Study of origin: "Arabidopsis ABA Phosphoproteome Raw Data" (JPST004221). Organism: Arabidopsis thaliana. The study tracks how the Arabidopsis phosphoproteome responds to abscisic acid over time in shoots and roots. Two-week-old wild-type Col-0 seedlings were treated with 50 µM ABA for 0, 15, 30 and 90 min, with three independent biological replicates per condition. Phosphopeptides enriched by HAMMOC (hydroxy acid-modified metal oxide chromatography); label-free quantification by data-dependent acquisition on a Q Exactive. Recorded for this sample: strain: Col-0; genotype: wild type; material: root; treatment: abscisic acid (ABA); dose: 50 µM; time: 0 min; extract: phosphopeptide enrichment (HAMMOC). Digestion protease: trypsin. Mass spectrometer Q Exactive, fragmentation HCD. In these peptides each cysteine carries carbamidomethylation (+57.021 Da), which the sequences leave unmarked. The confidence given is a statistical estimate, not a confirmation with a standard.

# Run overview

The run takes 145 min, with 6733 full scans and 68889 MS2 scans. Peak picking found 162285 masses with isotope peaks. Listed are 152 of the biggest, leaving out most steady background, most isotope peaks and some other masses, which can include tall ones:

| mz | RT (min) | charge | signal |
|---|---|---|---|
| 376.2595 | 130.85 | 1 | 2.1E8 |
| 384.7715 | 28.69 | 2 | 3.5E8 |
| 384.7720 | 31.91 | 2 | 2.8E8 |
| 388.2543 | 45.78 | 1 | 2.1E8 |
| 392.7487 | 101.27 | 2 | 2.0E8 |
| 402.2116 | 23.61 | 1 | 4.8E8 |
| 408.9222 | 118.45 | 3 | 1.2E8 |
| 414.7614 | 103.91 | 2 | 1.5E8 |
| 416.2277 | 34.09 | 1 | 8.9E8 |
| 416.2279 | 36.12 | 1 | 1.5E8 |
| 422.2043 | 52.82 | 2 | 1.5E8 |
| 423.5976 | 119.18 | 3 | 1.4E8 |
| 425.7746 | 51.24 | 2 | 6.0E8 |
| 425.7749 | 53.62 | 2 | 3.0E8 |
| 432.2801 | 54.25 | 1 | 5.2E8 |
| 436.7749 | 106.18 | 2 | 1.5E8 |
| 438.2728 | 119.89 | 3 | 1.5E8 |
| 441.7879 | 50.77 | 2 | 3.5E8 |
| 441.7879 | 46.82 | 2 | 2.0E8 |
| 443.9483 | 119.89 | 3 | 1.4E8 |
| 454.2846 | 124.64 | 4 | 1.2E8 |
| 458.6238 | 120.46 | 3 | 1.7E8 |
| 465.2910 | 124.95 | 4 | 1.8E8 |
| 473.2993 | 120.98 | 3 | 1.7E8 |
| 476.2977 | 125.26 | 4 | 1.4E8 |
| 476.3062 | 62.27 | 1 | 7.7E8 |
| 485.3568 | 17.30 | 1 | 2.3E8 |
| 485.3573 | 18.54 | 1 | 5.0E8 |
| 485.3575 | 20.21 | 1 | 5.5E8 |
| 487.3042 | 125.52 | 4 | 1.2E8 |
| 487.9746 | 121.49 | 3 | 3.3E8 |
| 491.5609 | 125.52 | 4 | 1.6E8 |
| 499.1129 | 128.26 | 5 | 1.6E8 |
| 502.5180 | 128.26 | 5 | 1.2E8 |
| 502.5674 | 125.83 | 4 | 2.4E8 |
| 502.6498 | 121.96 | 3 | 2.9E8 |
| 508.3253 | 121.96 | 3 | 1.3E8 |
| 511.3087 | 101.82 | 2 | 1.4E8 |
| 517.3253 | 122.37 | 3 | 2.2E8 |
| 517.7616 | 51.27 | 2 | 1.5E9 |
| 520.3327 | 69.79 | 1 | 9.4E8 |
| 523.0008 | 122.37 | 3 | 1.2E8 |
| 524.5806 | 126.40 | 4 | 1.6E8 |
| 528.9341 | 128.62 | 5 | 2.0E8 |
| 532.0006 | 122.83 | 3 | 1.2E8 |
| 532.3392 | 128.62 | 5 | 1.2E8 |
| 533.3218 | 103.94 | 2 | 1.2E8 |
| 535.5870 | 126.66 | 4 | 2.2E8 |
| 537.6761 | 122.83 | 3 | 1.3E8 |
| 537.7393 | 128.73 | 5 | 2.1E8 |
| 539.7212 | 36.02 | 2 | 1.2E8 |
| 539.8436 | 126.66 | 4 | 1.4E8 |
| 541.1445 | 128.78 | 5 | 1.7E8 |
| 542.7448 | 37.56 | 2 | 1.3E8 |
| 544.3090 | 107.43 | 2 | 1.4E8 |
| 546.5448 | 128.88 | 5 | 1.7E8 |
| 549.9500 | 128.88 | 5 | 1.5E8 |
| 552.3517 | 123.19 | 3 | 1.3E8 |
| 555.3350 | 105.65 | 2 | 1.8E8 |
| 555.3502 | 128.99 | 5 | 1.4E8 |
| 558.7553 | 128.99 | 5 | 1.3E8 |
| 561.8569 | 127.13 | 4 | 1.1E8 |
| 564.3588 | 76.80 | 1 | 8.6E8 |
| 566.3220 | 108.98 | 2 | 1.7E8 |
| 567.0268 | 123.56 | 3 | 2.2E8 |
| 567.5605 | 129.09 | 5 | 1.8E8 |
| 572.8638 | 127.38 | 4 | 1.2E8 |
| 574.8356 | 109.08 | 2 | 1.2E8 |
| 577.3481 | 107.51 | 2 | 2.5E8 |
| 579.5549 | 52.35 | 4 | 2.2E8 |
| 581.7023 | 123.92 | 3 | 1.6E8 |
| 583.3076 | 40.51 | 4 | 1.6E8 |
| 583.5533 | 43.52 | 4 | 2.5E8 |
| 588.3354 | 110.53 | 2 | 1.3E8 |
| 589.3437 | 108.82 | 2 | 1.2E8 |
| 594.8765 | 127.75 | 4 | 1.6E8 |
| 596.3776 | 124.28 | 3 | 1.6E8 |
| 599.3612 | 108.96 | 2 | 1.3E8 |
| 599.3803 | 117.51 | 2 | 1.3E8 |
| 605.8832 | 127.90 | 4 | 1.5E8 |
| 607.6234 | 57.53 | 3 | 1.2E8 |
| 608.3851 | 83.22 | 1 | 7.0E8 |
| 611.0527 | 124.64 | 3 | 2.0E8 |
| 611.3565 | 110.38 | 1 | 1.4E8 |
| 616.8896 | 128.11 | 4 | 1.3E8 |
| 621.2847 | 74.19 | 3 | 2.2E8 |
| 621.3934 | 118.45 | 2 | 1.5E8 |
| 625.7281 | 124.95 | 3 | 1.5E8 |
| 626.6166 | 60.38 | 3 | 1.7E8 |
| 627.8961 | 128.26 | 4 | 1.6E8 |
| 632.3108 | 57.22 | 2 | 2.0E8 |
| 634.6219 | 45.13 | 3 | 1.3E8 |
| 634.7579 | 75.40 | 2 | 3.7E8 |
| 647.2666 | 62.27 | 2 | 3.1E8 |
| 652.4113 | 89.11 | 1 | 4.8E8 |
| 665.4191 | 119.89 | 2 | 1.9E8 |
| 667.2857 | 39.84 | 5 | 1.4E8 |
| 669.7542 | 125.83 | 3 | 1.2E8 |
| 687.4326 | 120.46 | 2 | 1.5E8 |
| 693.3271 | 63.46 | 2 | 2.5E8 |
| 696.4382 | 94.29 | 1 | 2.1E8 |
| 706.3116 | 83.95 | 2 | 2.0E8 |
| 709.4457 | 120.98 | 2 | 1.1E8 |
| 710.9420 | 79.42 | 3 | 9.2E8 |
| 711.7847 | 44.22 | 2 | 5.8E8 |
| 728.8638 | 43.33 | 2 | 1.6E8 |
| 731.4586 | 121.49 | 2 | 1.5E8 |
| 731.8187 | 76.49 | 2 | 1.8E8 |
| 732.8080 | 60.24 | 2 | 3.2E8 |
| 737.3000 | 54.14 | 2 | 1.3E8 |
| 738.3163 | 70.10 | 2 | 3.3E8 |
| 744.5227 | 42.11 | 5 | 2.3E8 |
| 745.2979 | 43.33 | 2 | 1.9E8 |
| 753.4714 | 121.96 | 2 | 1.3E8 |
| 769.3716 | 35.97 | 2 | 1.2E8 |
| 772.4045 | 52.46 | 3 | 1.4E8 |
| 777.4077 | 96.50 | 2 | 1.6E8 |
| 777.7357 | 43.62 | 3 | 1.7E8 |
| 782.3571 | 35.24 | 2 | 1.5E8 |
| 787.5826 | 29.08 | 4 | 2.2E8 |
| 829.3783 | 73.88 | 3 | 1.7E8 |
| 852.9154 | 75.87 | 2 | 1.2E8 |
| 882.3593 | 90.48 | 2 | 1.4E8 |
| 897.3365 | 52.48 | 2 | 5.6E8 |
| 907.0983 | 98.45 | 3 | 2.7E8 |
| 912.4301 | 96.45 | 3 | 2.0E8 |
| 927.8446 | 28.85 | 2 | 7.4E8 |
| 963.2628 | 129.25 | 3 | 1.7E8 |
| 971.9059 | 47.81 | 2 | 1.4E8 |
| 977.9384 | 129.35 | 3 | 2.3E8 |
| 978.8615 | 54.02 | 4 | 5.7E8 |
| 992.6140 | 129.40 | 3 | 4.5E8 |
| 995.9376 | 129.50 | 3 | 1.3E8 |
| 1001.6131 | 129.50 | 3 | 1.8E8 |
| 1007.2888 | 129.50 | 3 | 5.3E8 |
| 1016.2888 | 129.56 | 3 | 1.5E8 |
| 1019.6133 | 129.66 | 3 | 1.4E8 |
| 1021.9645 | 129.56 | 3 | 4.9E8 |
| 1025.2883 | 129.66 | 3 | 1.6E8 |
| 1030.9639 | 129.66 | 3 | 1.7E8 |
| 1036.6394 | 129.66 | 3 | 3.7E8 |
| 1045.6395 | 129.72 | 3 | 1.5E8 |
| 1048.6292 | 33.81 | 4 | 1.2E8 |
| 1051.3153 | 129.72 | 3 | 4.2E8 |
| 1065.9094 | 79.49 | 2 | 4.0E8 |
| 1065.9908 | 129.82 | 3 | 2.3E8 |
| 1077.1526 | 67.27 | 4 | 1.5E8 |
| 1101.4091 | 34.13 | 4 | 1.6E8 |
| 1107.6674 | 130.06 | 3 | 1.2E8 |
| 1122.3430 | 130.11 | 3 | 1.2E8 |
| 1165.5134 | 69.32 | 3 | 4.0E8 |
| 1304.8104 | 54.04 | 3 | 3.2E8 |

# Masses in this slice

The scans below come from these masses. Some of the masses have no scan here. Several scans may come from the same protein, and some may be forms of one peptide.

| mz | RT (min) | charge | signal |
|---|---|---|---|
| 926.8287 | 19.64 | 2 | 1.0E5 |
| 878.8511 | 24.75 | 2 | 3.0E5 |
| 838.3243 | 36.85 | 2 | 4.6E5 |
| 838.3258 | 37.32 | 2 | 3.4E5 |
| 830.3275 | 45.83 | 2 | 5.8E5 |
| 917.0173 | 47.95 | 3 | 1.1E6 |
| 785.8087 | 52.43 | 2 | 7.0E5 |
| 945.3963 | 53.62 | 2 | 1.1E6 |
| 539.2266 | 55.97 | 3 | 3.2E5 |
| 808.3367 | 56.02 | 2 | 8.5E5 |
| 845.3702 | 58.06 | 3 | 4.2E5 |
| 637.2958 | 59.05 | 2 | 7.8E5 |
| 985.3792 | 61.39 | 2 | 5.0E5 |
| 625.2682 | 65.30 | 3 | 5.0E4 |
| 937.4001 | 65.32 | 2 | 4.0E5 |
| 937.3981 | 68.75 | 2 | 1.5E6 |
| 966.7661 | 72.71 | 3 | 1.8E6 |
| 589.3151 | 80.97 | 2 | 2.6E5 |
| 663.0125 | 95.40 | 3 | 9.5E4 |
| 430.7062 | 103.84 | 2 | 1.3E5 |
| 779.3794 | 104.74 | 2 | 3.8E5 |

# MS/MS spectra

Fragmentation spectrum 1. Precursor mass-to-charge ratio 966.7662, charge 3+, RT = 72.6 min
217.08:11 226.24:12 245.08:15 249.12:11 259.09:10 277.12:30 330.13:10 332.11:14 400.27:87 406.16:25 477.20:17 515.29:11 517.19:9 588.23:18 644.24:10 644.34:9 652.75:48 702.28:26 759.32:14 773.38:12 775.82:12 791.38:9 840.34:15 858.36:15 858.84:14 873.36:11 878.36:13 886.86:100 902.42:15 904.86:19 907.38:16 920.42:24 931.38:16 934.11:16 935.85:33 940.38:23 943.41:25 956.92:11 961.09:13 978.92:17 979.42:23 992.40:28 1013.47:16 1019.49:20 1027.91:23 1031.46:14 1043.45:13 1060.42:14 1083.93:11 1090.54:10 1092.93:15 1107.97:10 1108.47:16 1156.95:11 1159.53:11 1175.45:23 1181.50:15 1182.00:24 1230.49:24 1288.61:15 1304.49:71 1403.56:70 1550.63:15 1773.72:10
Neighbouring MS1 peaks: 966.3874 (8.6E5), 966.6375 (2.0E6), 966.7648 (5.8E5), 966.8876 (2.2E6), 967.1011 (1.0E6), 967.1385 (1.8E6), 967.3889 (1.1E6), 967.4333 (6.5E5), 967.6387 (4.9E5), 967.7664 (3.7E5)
Sequences that fit:
#1 TDDGQEQVLVKDDS[+79.9663]PTAVEEASVEEK | high
Ion assignments: 791.38 -> y7, 920.42 -> y8, 1019.49 -> y9, 1090.54 -> y10, 956.92 -> y17^2, 1013.47 -> y18^2, 217.08 -> b2, 332.11 -> b3, 517.19 -> b5, 873.36 -> b8, 934.11 -> prec-H3PO4^3, 961.09 -> prec-NH3^3

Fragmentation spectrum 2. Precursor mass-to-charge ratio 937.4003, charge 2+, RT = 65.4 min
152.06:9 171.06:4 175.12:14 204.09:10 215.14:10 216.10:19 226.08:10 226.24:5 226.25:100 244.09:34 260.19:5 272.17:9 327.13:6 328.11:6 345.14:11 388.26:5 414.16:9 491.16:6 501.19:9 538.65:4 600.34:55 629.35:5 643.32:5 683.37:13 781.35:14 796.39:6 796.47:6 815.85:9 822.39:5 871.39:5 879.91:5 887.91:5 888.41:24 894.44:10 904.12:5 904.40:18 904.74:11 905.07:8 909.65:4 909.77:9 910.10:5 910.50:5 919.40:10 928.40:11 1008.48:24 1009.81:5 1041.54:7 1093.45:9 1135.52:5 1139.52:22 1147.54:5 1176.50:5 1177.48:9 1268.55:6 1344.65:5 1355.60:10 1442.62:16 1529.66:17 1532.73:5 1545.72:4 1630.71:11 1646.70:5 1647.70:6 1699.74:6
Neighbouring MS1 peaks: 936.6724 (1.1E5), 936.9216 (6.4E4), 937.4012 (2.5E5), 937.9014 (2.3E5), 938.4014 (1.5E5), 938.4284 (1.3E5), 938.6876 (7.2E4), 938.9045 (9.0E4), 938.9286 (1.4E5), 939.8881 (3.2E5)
Sequences that fit:
#1 NETSSSEMNLT[+79.9663]PDQLK | very high
Ion assignments: 260.19 -> y2, 388.26 -> y3, 600.34 -> y5, 781.35 -> y6, 894.44 -> y7, 1008.48 -> y8, 1139.52 -> y9, 1268.55 -> y10, 1355.60 -> y11, 1442.62 -> y12, 1529.66 -> y13, 1630.71 -> y14, 815.85 -> y14^2, 244.09 -> b2, 345.14 -> b3, 1093.45 -> b10, 683.37 -> y6-H3PO4, 910.50 -> y8-H3PO4, 1041.54 -> y9-H3PO4, 1344.65 -> y12-H3PO4, 1532.73 -> y14-H3PO4, 226.08 -> b2-H2O, 327.13 -> b3-H2O, 328.11 -> b3-NH3, 414.16 -> b4-H2O, 501.19 -> b5-H2O, 1176.50 -> b11-H3PO4, 216.10 -> a2, 888.41 -> prec-H3PO4^2, 928.40 -> prec-H2O^2

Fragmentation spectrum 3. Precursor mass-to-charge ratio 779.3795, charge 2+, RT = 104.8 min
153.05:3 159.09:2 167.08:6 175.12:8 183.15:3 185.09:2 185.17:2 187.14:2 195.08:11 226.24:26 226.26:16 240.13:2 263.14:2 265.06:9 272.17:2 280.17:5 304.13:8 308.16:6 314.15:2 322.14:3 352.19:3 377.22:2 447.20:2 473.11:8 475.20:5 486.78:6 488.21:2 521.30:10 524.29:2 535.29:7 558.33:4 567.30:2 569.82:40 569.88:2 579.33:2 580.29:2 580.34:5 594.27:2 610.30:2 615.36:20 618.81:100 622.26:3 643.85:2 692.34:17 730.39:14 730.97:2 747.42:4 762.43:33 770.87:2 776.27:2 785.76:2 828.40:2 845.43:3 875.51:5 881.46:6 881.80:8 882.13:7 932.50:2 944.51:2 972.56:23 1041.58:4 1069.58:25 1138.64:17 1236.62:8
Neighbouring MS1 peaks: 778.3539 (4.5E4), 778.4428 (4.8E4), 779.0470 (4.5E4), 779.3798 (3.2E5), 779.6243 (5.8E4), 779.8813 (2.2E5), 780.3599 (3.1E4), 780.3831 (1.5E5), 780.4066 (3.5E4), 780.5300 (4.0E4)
Sequences that fit:
#1 SSFPS[+79.9663]PIFGGNLVR | very high
Ion assignments: 175.12 -> y1, 558.33 -> y5, 615.36 -> y6, 762.43 -> y7, 875.51 -> y8, 972.56 -> y9, 486.78 -> y9^2, 1236.62 -> y11, 618.81 -> y11^2, 692.34 -> y12^2, 322.14 -> b3, 1041.58 -> y10-H3PO4, 521.30 -> y10-H3PO4^2, 1138.64 -> y11-H3PO4, 569.82 -> y11-H3PO4^2, 610.30 -> y11-NH3^2, 304.13 -> b3-H2O, 488.21 -> b5-H3PO4, 845.43 -> b8-H3PO4, 730.39 -> prec-H3PO4^2, 770.87 -> prec-NH3^2, 265.06 -> internal PS[+79.9663], 475.20 -> internal PS[+79.9663]PI, 622.26 -> internal PS[+79.9663]PIF

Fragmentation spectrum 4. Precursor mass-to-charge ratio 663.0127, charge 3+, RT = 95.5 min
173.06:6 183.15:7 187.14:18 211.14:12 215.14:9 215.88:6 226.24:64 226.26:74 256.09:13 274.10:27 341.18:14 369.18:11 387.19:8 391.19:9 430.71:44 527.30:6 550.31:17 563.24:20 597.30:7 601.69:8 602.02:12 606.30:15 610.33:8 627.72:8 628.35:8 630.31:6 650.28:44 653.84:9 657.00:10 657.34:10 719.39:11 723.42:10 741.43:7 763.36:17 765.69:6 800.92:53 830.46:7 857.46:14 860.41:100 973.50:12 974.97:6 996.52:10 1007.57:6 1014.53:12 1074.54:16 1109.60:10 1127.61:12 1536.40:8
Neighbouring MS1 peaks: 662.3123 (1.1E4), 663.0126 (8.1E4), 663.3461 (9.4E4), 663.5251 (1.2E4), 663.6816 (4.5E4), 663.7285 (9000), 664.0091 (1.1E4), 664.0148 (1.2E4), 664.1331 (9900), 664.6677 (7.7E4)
Sequences that fit:
#1 GDTIYIIHTLPLSGDESR | very high
Ion assignments: 391.19 -> y3, 563.24 -> y5, 650.28 -> y6, 763.36 -> y7, 860.41 -> y8, 430.71 -> y8^2, 973.50 -> y9, 1074.54 -> y10, 606.30 -> y11^2, 719.39 -> y13^2, 800.92 -> y14^2, 857.46 -> y15^2, 173.06 -> b2, 274.10 -> b3, 387.19 -> b4, 1014.53 -> b9, 1127.61 -> b10, 597.30 -> y11-H2O^2, 653.84 -> y12-H2O^2, 256.09 -> b3-H2O, 369.18 -> b4-H2O, 996.52 -> b9-H2O, 1109.60 -> b10-H2O, 657.00 -> prec-H2O^3, 183.15 -> internal LP-CO, 187.14 -> internal TI-CO, 211.14 -> internal LP, 215.14 -> internal TI, 527.30 -> internal YIIH

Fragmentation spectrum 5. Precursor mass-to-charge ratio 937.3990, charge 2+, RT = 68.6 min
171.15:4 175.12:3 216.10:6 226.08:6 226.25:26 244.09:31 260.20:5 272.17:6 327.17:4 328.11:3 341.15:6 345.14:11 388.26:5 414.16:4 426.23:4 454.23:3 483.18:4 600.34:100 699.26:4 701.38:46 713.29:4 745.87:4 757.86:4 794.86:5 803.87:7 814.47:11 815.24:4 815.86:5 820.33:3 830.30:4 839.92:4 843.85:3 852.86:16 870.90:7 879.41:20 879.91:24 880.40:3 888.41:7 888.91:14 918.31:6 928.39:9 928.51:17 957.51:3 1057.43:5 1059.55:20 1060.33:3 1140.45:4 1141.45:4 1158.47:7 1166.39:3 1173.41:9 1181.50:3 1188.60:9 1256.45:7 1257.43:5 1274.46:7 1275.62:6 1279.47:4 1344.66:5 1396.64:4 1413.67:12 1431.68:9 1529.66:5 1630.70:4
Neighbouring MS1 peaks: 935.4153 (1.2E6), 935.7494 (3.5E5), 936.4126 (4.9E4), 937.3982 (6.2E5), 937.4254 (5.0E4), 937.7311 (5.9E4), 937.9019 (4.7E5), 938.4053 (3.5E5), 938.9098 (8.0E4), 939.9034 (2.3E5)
The same precursor as scan 2, but 3 min later. A modification may sit on another residue here, which would move the fragments between the two sites. Recurring here: that scan's b2, b3, y2, y3, y5, y13, y14 and y14^2.
Sequences that fit:
#1 NETSS[+79.9663]SEMNLTPDQLK | low
#2 NETS[+79.9663]SSEMNLTPDQLK | low
The doubt is over which residue is modified.
Ion assignments, assuming the first: 260.20 -> y2, 388.26 -> y3, 600.34 -> y5, 701.38 -> y6, 814.47 -> y7, 928.51 -> y8, 1059.55 -> y9, 1188.60 -> y10, 1275.62 -> y11, 1529.66 -> y13, 1630.70 -> y14, 815.86 -> y14^2, 244.09 -> b2, 345.14 -> b3, 815.24 -> b7, 1060.33 -> b9, 1173.41 -> b10, 1274.46 -> b11, 1344.66 -> y12-H3PO4, 1431.68 -> y13-H3PO4, 226.08 -> b2-H2O, 328.11 -> b3-NH3, 414.16 -> b4-H2O, 1256.45 -> b11-H2O, 1257.43 -> b11-NH3, 216.10 -> a2, 888.41 -> prec-H3PO4^2, 928.39 -> prec-H2O^2, 341.15 -> internal PDQ, 426.23 -> internal NLTP, 454.23 -> internal PDQL, 888.91 -> prec-H3PO4^2 13C

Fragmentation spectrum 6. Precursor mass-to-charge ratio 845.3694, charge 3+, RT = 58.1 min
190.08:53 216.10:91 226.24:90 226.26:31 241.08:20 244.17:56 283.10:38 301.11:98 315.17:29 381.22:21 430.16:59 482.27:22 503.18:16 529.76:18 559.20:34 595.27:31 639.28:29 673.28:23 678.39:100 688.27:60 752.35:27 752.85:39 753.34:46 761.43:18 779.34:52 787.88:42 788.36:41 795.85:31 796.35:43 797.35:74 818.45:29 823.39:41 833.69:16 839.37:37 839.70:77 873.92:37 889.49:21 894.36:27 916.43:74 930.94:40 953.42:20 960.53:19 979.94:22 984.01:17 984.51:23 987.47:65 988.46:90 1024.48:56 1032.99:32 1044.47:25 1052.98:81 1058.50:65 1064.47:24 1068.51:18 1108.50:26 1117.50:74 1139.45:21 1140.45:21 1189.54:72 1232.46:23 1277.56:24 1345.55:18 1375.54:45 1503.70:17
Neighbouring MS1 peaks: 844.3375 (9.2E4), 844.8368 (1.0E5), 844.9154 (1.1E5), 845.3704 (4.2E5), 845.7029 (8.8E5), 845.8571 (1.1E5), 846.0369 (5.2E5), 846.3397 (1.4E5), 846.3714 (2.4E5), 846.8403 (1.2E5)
Sequences that fit:
#1 DGQEEDNTAASGGIMAAGT[+79.9663]PVTHPK | very high
Ion assignments: 244.17 -> y2, 381.22 -> y3, 482.27 -> y4, 678.39 -> y6, 916.43 -> y8, 987.47 -> y9, 1058.50 -> y10, 529.76 -> y10^2, 1189.54 -> y11, 595.27 -> y11^2, 1503.70 -> y15, 752.35 -> y15^2, 787.88 -> y16^2, 823.39 -> y17^2, 873.92 -> y18^2, 930.94 -> y19^2, 988.46 -> y20^2, 1052.98 -> y21^2, 1117.50 -> y22^2, 301.11 -> b3, 430.16 -> b4, 559.20 -> b5, 1232.46 -> b13, 1345.55 -> b14, 761.43 -> y7-H3PO4, 818.45 -> y8-H3PO4, 889.49 -> y9-H3PO4, 960.53 -> y10-H3PO4, 979.94 -> y20-NH3^2, 1068.51 -> y22-H3PO4^2, 1108.50 -> y22-H2O^2, 283.10 -> b3-H2O, 839.37 -> prec-H2O^3, 839.70 -> prec-NH3^3, 216.10 -> internal NT, 315.17 -> internal SGGI, 752.85 -> y15^2 13C, 753.34 -> y15^2 13C2

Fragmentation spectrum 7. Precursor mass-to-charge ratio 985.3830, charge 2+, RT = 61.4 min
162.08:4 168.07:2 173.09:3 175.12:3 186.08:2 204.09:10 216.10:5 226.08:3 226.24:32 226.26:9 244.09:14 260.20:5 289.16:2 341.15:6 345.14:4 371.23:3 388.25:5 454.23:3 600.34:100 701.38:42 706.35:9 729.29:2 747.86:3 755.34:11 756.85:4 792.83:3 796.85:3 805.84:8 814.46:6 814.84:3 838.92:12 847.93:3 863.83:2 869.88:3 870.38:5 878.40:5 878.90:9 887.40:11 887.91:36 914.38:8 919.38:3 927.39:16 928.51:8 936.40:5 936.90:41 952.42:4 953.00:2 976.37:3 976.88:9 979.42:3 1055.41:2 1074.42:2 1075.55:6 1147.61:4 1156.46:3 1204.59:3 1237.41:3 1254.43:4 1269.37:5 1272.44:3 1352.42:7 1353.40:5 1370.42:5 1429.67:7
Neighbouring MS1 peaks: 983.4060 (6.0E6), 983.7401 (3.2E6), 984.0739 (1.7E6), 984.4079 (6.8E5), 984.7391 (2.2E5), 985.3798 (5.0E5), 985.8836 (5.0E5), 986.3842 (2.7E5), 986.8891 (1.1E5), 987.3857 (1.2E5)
Sequences that fit:
#1 NETS[+79.9663]S[+79.9663]SEM[+15.9949]NLTPDQLK | low
#2 NETS[+79.9663]SS[+79.9663]EM[+15.9949]NLTPDQLK | very low
#3 NETSS[+79.9663]S[+79.9663]EM[+15.9949]NLTPDQLK | very low
The doubt is over which residue is modified.
Ion assignments, assuming the first: 260.20 -> y2, 388.25 -> y3, 600.34 -> y5, 701.38 -> y6, 814.46 -> y7, 928.51 -> y8, 1075.55 -> y9, 1204.59 -> y10, 863.83 -> y14^2, 244.09 -> b2, 345.14 -> b3, 1269.37 -> b10, 1370.42 -> b11, 371.23 -> y3-NH3, 814.84 -> y14-H3PO4^2, 226.08 -> b2-H2O, 1272.44 -> b11-H3PO4, 1352.42 -> b11-H2O, 1353.40 -> b11-NH3, 216.10 -> a2, 976.37 -> prec-H2O^2, 341.15 -> internal PDQ, 454.23 -> internal PDQL

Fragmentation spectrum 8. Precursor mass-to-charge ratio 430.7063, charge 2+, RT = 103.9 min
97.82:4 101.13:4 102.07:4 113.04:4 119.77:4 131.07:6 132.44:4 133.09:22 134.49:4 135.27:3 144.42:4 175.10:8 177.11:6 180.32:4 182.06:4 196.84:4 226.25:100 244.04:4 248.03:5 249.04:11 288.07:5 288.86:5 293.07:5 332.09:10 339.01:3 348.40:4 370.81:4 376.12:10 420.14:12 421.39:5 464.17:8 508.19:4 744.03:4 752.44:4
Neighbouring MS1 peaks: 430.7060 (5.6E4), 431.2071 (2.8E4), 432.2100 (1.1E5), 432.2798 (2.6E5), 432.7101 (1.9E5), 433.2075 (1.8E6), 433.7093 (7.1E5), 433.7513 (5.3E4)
Sequences that fit: no confident match

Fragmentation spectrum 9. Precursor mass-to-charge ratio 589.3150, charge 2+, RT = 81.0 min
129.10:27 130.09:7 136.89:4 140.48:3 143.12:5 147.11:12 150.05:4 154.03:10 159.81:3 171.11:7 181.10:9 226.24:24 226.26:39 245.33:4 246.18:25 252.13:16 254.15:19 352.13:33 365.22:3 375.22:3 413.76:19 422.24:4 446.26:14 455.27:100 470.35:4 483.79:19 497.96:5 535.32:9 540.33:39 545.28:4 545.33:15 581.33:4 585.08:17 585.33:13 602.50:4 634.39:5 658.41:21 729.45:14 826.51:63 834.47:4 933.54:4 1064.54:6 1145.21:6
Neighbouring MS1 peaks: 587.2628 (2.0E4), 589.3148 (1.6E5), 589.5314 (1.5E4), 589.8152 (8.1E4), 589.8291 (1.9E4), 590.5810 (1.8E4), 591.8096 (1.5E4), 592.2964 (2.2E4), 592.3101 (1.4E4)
Sequences that fit:
#1 LGT[+79.9663]PALVAEVK | very high
Ion assignments: 147.11 -> y1, 246.18 -> y2, 375.22 -> y3, 446.26 -> y4, 545.33 -> y5, 658.41 -> y6, 729.45 -> y7, 826.51 -> y8, 413.76 -> y8^2, 1064.54 -> y10, 171.11 -> b2, 352.13 -> b3, 129.10 -> y1-H2O, 130.09 -> y1-NH3, 455.27 -> y9-H3PO4^2, 483.79 -> y10-H3PO4^2, 254.15 -> b3-H3PO4, 422.24 -> b5-H3PO4, 535.32 -> b6-H3PO4, 634.39 -> b7-H3PO4, 834.47 -> b9-H3PO4, 933.54 -> b10-H3PO4, 143.12 -> a2, 540.33 -> prec-H3PO4^2, 581.33 -> internal PALVAE

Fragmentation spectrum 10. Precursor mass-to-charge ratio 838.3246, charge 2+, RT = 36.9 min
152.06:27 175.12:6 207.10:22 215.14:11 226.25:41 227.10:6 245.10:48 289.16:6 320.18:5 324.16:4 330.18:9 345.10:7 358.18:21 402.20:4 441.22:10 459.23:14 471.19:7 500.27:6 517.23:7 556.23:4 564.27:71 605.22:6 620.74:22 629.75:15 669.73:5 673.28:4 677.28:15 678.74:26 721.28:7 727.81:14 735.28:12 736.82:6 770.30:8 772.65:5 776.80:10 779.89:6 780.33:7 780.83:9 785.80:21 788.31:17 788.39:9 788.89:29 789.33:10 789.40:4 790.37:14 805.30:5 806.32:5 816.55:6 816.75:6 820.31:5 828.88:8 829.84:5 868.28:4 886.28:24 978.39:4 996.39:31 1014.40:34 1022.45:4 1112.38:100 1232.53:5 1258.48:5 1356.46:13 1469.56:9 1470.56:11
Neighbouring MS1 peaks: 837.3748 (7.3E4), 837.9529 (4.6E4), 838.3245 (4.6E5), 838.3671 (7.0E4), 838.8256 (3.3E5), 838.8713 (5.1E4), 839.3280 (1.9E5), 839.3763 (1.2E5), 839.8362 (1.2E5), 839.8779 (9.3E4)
Sequences that fit:
#1 KSADDS[+79.9663]SDPEPM[+15.9949]ITS | moderate
#2 KSADDSS[+79.9663]DPEPM[+15.9949]ITS | very low
The doubt is over which residue is modified.
Ion assignments, assuming the first: 207.10 -> y2, 320.18 -> y3, 564.27 -> y5, 790.37 -> y7, 402.20 -> b4, 517.23 -> b5, 886.28 -> b8, 1112.38 -> b10, 605.22 -> b11^2, 1356.46 -> b12, 678.74 -> b12^2, 1469.56 -> b13, 735.28 -> b13^2, 785.80 -> b14^2, 500.27 -> y5-CH4SO, 673.28 -> b7-H3PO4, 788.31 -> b8-H3PO4, 868.28 -> b8-H2O, 1014.40 -> b10-H3PO4, 556.23 -> b11-H3PO4^2, 1258.48 -> b12-H3PO4, 629.75 -> b12-H3PO4^2, 669.73 -> b12-H2O^2, 736.82 -> b14-H3PO4^2, 776.80 -> b14-H2O^2, 789.33 -> prec-H3PO4^2, 806.32 -> prec-CH4SO^2, 215.14 -> internal IT, 227.10 -> internal PE, 245.10 -> internal PM[+15.9949], 324.16 -> internal PEP, 358.18 -> internal PM[+15.9949]I, 459.23 -> internal PM[+15.9949]IT, 471.19 -> internal PEPM[+15.9949], 1470.56 -> b13 13C

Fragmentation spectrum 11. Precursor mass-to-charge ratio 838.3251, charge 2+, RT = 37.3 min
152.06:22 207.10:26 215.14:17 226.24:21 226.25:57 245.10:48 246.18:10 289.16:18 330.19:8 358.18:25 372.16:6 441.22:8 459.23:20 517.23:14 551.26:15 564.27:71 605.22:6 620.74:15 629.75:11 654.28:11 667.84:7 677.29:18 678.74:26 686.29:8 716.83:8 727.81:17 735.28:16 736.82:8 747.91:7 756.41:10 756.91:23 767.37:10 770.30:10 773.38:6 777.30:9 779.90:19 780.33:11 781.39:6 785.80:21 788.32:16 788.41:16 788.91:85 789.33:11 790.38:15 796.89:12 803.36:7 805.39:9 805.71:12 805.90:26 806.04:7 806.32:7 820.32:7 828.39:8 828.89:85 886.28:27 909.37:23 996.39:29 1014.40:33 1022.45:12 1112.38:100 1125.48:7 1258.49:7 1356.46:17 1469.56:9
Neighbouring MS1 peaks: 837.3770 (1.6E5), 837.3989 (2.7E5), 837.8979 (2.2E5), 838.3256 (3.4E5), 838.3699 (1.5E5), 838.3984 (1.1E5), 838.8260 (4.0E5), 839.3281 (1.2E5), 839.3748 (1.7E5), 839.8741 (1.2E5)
Sequences that fit:
#1 KSADDS[+79.9663]SDPEPM[+15.9949]ITS | low
#2 KSADDSS[+79.9663]DPEPM[+15.9949]ITS | low
The doubt is over which residue is modified.
Ion assignments, assuming the first: 207.10 -> y2, 564.27 -> y5, 517.23 -> b5, 886.28 -> b8, 1112.38 -> b10, 605.22 -> b11^2, 1356.46 -> b12, 678.74 -> b12^2, 1469.56 -> b13, 735.28 -> b13^2, 785.80 -> b14^2, 1014.40 -> b10-H3PO4, 1258.49 -> b12-H3PO4, 629.75 -> b12-H3PO4^2, 686.29 -> b13-H3PO4^2, 736.82 -> b14-H3PO4^2, 777.30 -> b14-NH3^2, 789.33 -> prec-H3PO4^2, 806.32 -> prec-CH4SO^2, 358.18 -> internal PM[+15.9949]I, 459.23 -> internal PM[+15.9949]IT

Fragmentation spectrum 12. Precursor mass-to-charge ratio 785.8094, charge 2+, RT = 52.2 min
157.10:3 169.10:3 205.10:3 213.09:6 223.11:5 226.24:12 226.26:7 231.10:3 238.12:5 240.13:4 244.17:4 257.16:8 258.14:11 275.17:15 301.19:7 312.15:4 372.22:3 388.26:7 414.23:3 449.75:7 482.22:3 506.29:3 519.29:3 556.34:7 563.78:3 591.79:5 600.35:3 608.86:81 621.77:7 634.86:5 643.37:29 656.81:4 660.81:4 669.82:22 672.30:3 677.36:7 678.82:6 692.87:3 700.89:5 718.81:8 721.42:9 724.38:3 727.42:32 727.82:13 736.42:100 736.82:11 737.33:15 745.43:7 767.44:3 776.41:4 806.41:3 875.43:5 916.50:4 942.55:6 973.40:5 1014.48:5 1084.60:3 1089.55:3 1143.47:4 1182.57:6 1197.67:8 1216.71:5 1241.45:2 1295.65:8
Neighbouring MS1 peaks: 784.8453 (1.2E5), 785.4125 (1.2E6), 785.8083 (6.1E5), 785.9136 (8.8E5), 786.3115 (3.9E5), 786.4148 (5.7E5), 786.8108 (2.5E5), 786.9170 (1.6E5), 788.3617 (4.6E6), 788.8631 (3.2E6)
Sequences that fit:
#1 ETVS[+79.9663]TS[+79.9663]EGTFAGPK | high
Ion assignments: 244.17 -> y2, 301.19 -> y3, 372.22 -> y4, 519.29 -> y5, 677.36 -> y7, 806.41 -> y8, 973.40 -> y9, 1241.45 -> y11, 231.10 -> b2, 875.43 -> y9-H3PO4, 1143.47 -> y11-H3PO4, 621.77 -> y12-H3PO4^2, 672.30 -> y13-H3PO4^2, 213.09 -> b2-H2O, 312.15 -> b3-H2O, 736.82 -> prec-H3PO4^2, 737.33 -> prec-H3PO4^2 13C

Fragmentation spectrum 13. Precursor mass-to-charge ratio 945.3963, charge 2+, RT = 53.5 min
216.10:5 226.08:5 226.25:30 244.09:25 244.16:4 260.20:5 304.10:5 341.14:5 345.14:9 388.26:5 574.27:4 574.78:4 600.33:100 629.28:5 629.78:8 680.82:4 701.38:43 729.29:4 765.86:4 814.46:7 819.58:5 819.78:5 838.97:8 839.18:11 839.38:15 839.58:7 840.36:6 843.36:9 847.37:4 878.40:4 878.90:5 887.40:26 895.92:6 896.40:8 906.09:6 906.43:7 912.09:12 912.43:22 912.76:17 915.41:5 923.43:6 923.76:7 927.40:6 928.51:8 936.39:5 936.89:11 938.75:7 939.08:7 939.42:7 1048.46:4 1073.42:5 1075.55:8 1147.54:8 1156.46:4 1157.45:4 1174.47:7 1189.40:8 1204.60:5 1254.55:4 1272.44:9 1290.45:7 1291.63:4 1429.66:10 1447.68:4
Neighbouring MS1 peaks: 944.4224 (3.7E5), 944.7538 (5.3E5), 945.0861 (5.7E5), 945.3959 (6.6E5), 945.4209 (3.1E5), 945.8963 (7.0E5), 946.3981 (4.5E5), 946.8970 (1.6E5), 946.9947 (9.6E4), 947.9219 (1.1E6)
Relative to scan 2, the neutral mass is about 15.99 Da heavier. The peaks in common include scan 2's b2, b3, y2, y3 and y5.
Sequences that fit:
#1 NETSS[+79.9663]SEM[+15.9949]NLTPDQLK | moderate
#2 NETS[+79.9663]SSEM[+15.9949]NLTPDQLK | very low
#3 NETSSS[+79.9663]EM[+15.9949]NLTPDQLK | very low
The doubt is over which residue is modified.
Ion assignments, assuming the first: 260.20 -> y2, 388.26 -> y3, 600.33 -> y5, 701.38 -> y6, 814.46 -> y7, 928.51 -> y8, 1075.55 -> y9, 1204.60 -> y10, 1291.63 -> y11, 244.09 -> b2, 345.14 -> b3, 1189.40 -> b10, 1290.45 -> b11, 680.82 -> y12-H3PO4^2, 1447.68 -> y13-H3PO4, 839.38 -> y15-H3PO4^2, 226.08 -> b2-H2O, 1272.44 -> b11-H2O, 216.10 -> a2, 896.40 -> prec-H3PO4^2, 936.39 -> prec-H2O^2, 936.89 -> prec-NH3^2, 341.14 -> internal PDQ

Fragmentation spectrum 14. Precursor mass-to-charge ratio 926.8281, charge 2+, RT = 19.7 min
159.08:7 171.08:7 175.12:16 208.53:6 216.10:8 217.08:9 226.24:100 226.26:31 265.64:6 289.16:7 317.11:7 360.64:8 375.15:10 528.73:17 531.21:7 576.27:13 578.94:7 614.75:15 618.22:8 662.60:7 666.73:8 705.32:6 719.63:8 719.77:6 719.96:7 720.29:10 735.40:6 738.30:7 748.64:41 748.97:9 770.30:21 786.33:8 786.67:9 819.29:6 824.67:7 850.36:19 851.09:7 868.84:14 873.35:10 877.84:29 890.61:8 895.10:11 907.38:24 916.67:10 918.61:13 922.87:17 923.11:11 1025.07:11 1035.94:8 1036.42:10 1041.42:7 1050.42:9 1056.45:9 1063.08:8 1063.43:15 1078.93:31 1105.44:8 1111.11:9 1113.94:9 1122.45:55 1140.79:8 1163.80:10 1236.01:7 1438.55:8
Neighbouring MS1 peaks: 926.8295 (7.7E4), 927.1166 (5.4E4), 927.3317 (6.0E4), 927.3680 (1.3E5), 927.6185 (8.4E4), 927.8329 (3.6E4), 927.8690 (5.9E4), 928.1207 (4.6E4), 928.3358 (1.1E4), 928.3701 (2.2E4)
Sequences that fit:
#1 NTTAS[+79.9663]DM[+15.9949]ESDESAENR | high
#2 NTT[+79.9663]ASDM[+15.9949]ESDESAENR | very low
The doubt is over which residue is modified.
Ion assignments, assuming the first: 175.12 -> y1, 289.16 -> y2, 576.27 -> y5, 705.32 -> y6, 907.38 -> y8, 1036.42 -> y9, 819.29 -> y14^2, 216.10 -> b2, 719.77 -> y13-H3PO4^2, 770.30 -> y14-H3PO4^2, 877.84 -> prec-H3PO4^2

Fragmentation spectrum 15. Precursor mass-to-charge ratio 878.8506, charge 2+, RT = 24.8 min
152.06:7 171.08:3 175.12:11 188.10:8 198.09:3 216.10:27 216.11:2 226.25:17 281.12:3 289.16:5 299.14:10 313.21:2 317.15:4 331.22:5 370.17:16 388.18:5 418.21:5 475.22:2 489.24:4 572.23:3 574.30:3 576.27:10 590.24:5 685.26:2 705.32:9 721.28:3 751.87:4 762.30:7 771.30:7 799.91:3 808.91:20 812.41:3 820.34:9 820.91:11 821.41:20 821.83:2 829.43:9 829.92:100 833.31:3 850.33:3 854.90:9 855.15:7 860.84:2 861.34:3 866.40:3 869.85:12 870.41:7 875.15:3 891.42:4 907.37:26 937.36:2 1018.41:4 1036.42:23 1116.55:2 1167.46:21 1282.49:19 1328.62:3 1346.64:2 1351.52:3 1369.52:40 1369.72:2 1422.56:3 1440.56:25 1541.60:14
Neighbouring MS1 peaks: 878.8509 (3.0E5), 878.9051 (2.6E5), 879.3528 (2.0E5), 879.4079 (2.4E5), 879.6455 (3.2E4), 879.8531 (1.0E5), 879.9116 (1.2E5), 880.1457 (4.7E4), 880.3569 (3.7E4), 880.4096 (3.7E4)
Against scan 14, the neutral mass is about 95.95 Da lighter. Recurring here: that scan's b2, y1, y2, y5, y6, y8 and y9. Shifted by that mass, divided by the ion's charge: scan 14's y14^2 to 771.30.
Sequences that fit:
#1 NTTASDMESDESAENR | very high
Ion assignments: 175.12 -> y1, 289.16 -> y2, 418.21 -> y3, 489.24 -> y4, 576.27 -> y5, 705.32 -> y6, 820.34 -> y7, 907.37 -> y8, 1036.42 -> y9, 1167.46 -> y10, 1282.49 -> y11, 1369.52 -> y12, 685.26 -> y12^2, 1440.56 -> y13, 1541.60 -> y14, 771.30 -> y14^2, 821.83 -> y15^2, 216.10 -> b2, 317.15 -> b3, 388.18 -> b4, 475.22 -> b5, 590.24 -> b6, 721.28 -> b7, 850.33 -> b8, 937.36 -> b9, 1018.41 -> y9-H2O, 1351.52 -> y12-H2O, 762.30 -> y14-H2O^2, 198.09 -> b2-H2O, 299.14 -> b3-H2O, 370.17 -> b4-H2O, 572.23 -> b6-H2O, 188.10 -> a2, 869.85 -> prec-H2O^2

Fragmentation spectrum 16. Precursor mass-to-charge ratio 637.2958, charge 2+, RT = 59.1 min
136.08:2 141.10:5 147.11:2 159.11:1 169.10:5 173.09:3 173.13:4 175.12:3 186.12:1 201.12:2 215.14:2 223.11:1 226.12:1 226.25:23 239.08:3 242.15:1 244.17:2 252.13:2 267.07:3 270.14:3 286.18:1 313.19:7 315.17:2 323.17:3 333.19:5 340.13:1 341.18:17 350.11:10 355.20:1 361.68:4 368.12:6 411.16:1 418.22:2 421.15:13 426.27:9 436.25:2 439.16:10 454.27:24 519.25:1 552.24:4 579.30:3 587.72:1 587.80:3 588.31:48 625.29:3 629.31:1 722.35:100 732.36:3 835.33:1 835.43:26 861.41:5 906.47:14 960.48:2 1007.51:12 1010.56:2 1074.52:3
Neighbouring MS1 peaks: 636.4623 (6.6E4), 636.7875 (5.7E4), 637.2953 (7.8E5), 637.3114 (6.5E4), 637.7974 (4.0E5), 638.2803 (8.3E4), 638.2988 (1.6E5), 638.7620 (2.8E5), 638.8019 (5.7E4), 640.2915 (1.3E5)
Sequences that fit:
#1 S[+79.9663]VTALPYEGTR | very high
Ion assignments: 175.12 -> y1, 333.19 -> y3, 625.29 -> y5, 722.35 -> y6, 361.68 -> y6^2, 835.43 -> y7, 418.22 -> y7^2, 906.47 -> y8, 1007.51 -> y9, 267.07 -> b2, 368.12 -> b3, 439.16 -> b4, 552.24 -> b5, 169.10 -> b2-H3PO4, 270.14 -> b3-H3PO4, 350.11 -> b3-H2O, 341.18 -> b4-H3PO4, 421.15 -> b4-H2O, 454.27 -> b5-H3PO4, 239.08 -> a2, 340.13 -> a3, 411.16 -> a4, 588.31 -> prec-H3PO4^2, 173.09 -> internal TA, 173.13 -> internal VT-CO, 201.12 -> internal VT, 286.18 -> internal TAL, 136.08 -> Imm-Y

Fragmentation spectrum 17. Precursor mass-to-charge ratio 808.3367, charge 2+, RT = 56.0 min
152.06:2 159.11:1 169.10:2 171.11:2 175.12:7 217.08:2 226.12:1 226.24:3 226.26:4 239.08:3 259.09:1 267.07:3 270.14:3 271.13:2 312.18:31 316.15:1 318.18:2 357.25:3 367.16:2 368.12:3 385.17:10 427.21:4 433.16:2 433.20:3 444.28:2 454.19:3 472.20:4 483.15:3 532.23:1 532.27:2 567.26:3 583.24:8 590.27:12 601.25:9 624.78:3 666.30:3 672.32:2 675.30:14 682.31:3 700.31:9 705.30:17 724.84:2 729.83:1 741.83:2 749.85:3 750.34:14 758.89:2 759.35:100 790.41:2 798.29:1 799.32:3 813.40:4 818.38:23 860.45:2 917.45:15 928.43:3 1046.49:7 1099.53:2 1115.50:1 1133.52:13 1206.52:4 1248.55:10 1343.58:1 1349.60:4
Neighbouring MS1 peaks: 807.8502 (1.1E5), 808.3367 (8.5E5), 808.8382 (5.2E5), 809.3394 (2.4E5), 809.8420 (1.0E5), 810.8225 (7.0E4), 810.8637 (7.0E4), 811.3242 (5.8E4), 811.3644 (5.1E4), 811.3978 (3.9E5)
Sequences that fit:
#1 S[+79.9663]VTDSEVLDYDHR | very high
Ion assignments: 175.12 -> y1, 312.18 -> y2, 427.21 -> y3, 590.27 -> y4, 705.30 -> y5, 818.38 -> y6, 917.45 -> y7, 1046.49 -> y8, 1133.52 -> y9, 567.26 -> y9^2, 1248.55 -> y10, 624.78 -> y10^2, 1349.60 -> y11, 675.30 -> y11^2, 724.84 -> y12^2, 267.07 -> b2, 368.12 -> b3, 483.15 -> b4, 798.29 -> b7, 1115.50 -> y9-H2O, 666.30 -> y11-H2O^2, 169.10 -> b2-H3PO4, 270.14 -> b3-H3PO4, 385.17 -> b4-H3PO4, 472.20 -> b5-H3PO4, 601.25 -> b6-H3PO4, 700.31 -> b7-H3PO4, 813.40 -> b8-H3PO4, 928.43 -> b9-H3PO4, 1206.52 -> b11-H3PO4, 1343.58 -> b12-H3PO4, 239.08 -> a2, 759.35 -> prec-H3PO4^2, 799.32 -> prec-H2O^2, 217.08 -> internal TD, 316.15 -> internal VTD, 433.16 -> internal TDSE

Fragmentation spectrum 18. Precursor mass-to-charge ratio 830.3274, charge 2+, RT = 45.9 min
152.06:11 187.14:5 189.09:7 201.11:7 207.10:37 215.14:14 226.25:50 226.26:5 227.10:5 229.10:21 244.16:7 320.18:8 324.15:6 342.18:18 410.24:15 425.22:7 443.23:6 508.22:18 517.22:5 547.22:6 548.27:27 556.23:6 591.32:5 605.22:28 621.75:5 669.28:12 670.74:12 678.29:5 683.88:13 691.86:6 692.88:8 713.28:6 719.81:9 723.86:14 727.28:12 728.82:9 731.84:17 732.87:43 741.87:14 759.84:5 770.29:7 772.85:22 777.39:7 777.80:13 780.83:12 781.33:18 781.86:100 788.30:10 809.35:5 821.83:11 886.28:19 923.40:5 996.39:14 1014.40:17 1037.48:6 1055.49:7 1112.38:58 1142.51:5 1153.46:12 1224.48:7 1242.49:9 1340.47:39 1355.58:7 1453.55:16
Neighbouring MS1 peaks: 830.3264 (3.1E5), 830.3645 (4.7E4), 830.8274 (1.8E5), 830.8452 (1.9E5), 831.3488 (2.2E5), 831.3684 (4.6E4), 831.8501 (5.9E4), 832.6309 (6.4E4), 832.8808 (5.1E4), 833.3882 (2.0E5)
Sequences that fit:
#1 KSADDS[+79.9663]SDPEPMITS | low
#2 KSADDSS[+79.9663]DPEPMITS | low
The doubt is over which residue is modified.
Ion assignments, assuming the first: 207.10 -> y2, 320.18 -> y3, 548.27 -> y5, 517.22 -> b5, 886.28 -> b8, 1112.38 -> b10, 605.22 -> b11^2, 1340.47 -> b12, 670.74 -> b12^2, 1453.55 -> b13, 727.28 -> b13^2, 777.80 -> b14^2, 189.09 -> y2-H2O, 788.30 -> b8-H3PO4, 1014.40 -> b10-H3PO4, 556.23 -> b11-H3PO4^2, 1242.49 -> b12-H3PO4, 621.75 -> b12-H3PO4^2, 1355.58 -> b13-H3PO4, 678.29 -> b13-H3PO4^2, 728.82 -> b14-H3PO4^2, 781.33 -> prec-H3PO4^2, 324.15 -> internal PEP, 342.18 -> internal PMI, 443.23 -> internal PMIT

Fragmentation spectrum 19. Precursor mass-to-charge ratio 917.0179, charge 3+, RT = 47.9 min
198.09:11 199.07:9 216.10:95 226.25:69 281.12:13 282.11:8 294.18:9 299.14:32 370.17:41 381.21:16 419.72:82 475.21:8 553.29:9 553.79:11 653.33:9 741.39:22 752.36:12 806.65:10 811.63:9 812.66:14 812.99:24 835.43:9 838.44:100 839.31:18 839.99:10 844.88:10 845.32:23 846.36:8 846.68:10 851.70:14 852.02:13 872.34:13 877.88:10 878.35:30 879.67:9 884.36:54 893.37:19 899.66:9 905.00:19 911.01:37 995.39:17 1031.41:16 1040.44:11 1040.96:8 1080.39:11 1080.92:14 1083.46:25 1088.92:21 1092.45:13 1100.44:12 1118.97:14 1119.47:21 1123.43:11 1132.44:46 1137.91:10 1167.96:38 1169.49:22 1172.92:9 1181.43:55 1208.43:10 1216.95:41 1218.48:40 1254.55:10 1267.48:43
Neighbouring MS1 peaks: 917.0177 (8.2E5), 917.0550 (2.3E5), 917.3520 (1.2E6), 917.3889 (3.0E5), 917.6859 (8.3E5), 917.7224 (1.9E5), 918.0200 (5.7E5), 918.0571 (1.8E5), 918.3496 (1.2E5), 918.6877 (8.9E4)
Relative to scan 15, the neutral mass is about 992.35 Da heavier. Recurring here: scan 15's b2 and b5. Shifted by that mass, divided by the ion's charge: scan 15's y12^2 to 1181.43 (y21^2 here), y14^2 to 1267.48 (y23^2 here).
Sequences that fit:
#1 NTTASDM[+15.9949]ES[+79.9663]DES[+79.9663]AENRGPGSGVSFK | high
Ion assignments: 294.18 -> y2, 381.21 -> y3, 835.43 -> y9, 553.29 -> y11^2, 653.33 -> y13^2, 1080.39 -> y19^2, 1137.91 -> y20^2, 1181.43 -> y21^2, 1216.95 -> y22^2, 811.63 -> y22^3, 1267.48 -> y23^2, 845.32 -> y23^3, 216.10 -> b2, 475.21 -> b5, 752.36 -> y15-H3PO4^2, 893.37 -> y17-H3PO4^2, 1031.41 -> y19-H3PO4^2, 1088.92 -> y20-H3PO4^2, 1132.44 -> y21-H3PO4^2, 1172.92 -> y21-NH3^2, 1167.96 -> y22-H3PO4^2, 1208.43 -> y22-NH3^2, 1218.48 -> y23-H3PO4^2, 198.09 -> b2-H2O, 199.07 -> b2-NH3, 299.14 -> b3-H2O, 370.17 -> b4-H2O, 884.36 -> prec-H3PO4^3, 911.01 -> prec-H2O^3, 553.79 -> y11^2 13C

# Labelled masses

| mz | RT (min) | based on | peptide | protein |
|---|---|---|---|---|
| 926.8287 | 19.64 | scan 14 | NTTAS[+79.9663]DM[+15.9949]ESDESAENR (site uncertain) | SWO1 |
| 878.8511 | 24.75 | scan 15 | NTTASDMESDESAENR | SWO1 |
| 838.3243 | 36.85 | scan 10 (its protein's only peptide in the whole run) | KSADDS[+79.9663]SDPEPM[+15.9949]ITS (site uncertain) | CSN5A (rests on one peptide) |
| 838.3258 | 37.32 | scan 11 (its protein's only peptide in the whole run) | KSADDS[+79.9663]SDPEPM[+15.9949]ITS (site uncertain) | CSN5A (rests on one peptide) |
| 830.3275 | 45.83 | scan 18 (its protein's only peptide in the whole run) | KSADDS[+79.9663]SDPEPMITS (site uncertain) | CSN5A (rests on one peptide) |
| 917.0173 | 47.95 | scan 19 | NTTASDM[+15.9949]ES[+79.9663]DES[+79.9663]AENRGPGSGVSFK | SWO1 |
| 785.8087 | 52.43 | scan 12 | ETVS[+79.9663]TS[+79.9663]EGTFAGPK | SWO1 |
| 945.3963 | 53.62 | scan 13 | NETSS[+79.9663]SEM[+15.9949]NLTPDQLK (site uncertain) | SWO1 |
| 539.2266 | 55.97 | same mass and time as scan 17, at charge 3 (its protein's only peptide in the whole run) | S[+79.9663]VTDSEVLDYDHR | PH1 (rests on one peptide) |
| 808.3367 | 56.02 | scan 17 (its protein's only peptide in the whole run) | S[+79.9663]VTDSEVLDYDHR | PH1 (rests on one peptide) |
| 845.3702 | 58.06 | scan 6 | DGQEEDNTAASGGIMAAGT[+79.9663]PVTHPK | SWO1 |
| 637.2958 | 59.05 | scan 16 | S[+79.9663]VTALPYEGTR | SWO1 |
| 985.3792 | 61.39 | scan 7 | NETS[+79.9663]S[+79.9663]SEM[+15.9949]NLTPDQLK (site uncertain) | SWO1 |
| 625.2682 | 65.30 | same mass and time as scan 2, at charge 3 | NETSSSEMNLT[+79.9663]PDQLK | SWO1 |
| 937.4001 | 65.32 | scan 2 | NETSSSEMNLT[+79.9663]PDQLK | SWO1 |
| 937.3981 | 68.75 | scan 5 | NETSS[+79.9663]SEMNLTPDQLK (site uncertain) | SWO1 |
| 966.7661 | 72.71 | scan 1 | TDDGQEQVLVKDDS[+79.9663]PTAVEEASVEEK | SWO1 |
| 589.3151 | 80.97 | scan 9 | LGT[+79.9663]PALVAEVK | SWO1 |
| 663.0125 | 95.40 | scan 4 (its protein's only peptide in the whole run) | GDTIYIIHTLPLSGDESR | hypothetical protein (A0A384LEC5) (rests on one peptide) |
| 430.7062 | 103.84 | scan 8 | unknown | - |
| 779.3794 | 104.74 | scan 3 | SSFPS[+79.9663]PIFGGNLVR | SWO1 |

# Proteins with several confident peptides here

- Scans 1, 2, 3, 5, 6, 7, 9, 12, 13, 14, 15, 16 and 19: 9 peptides of Protein SWOLLEN 1 (SWO1, F4JP43). These scans cover residues 178-203, 697-721, 801-816, 1254-1267, 1491-1504, 1642-1652, 1749-1759 and 1914-1938 of its 2037 residues.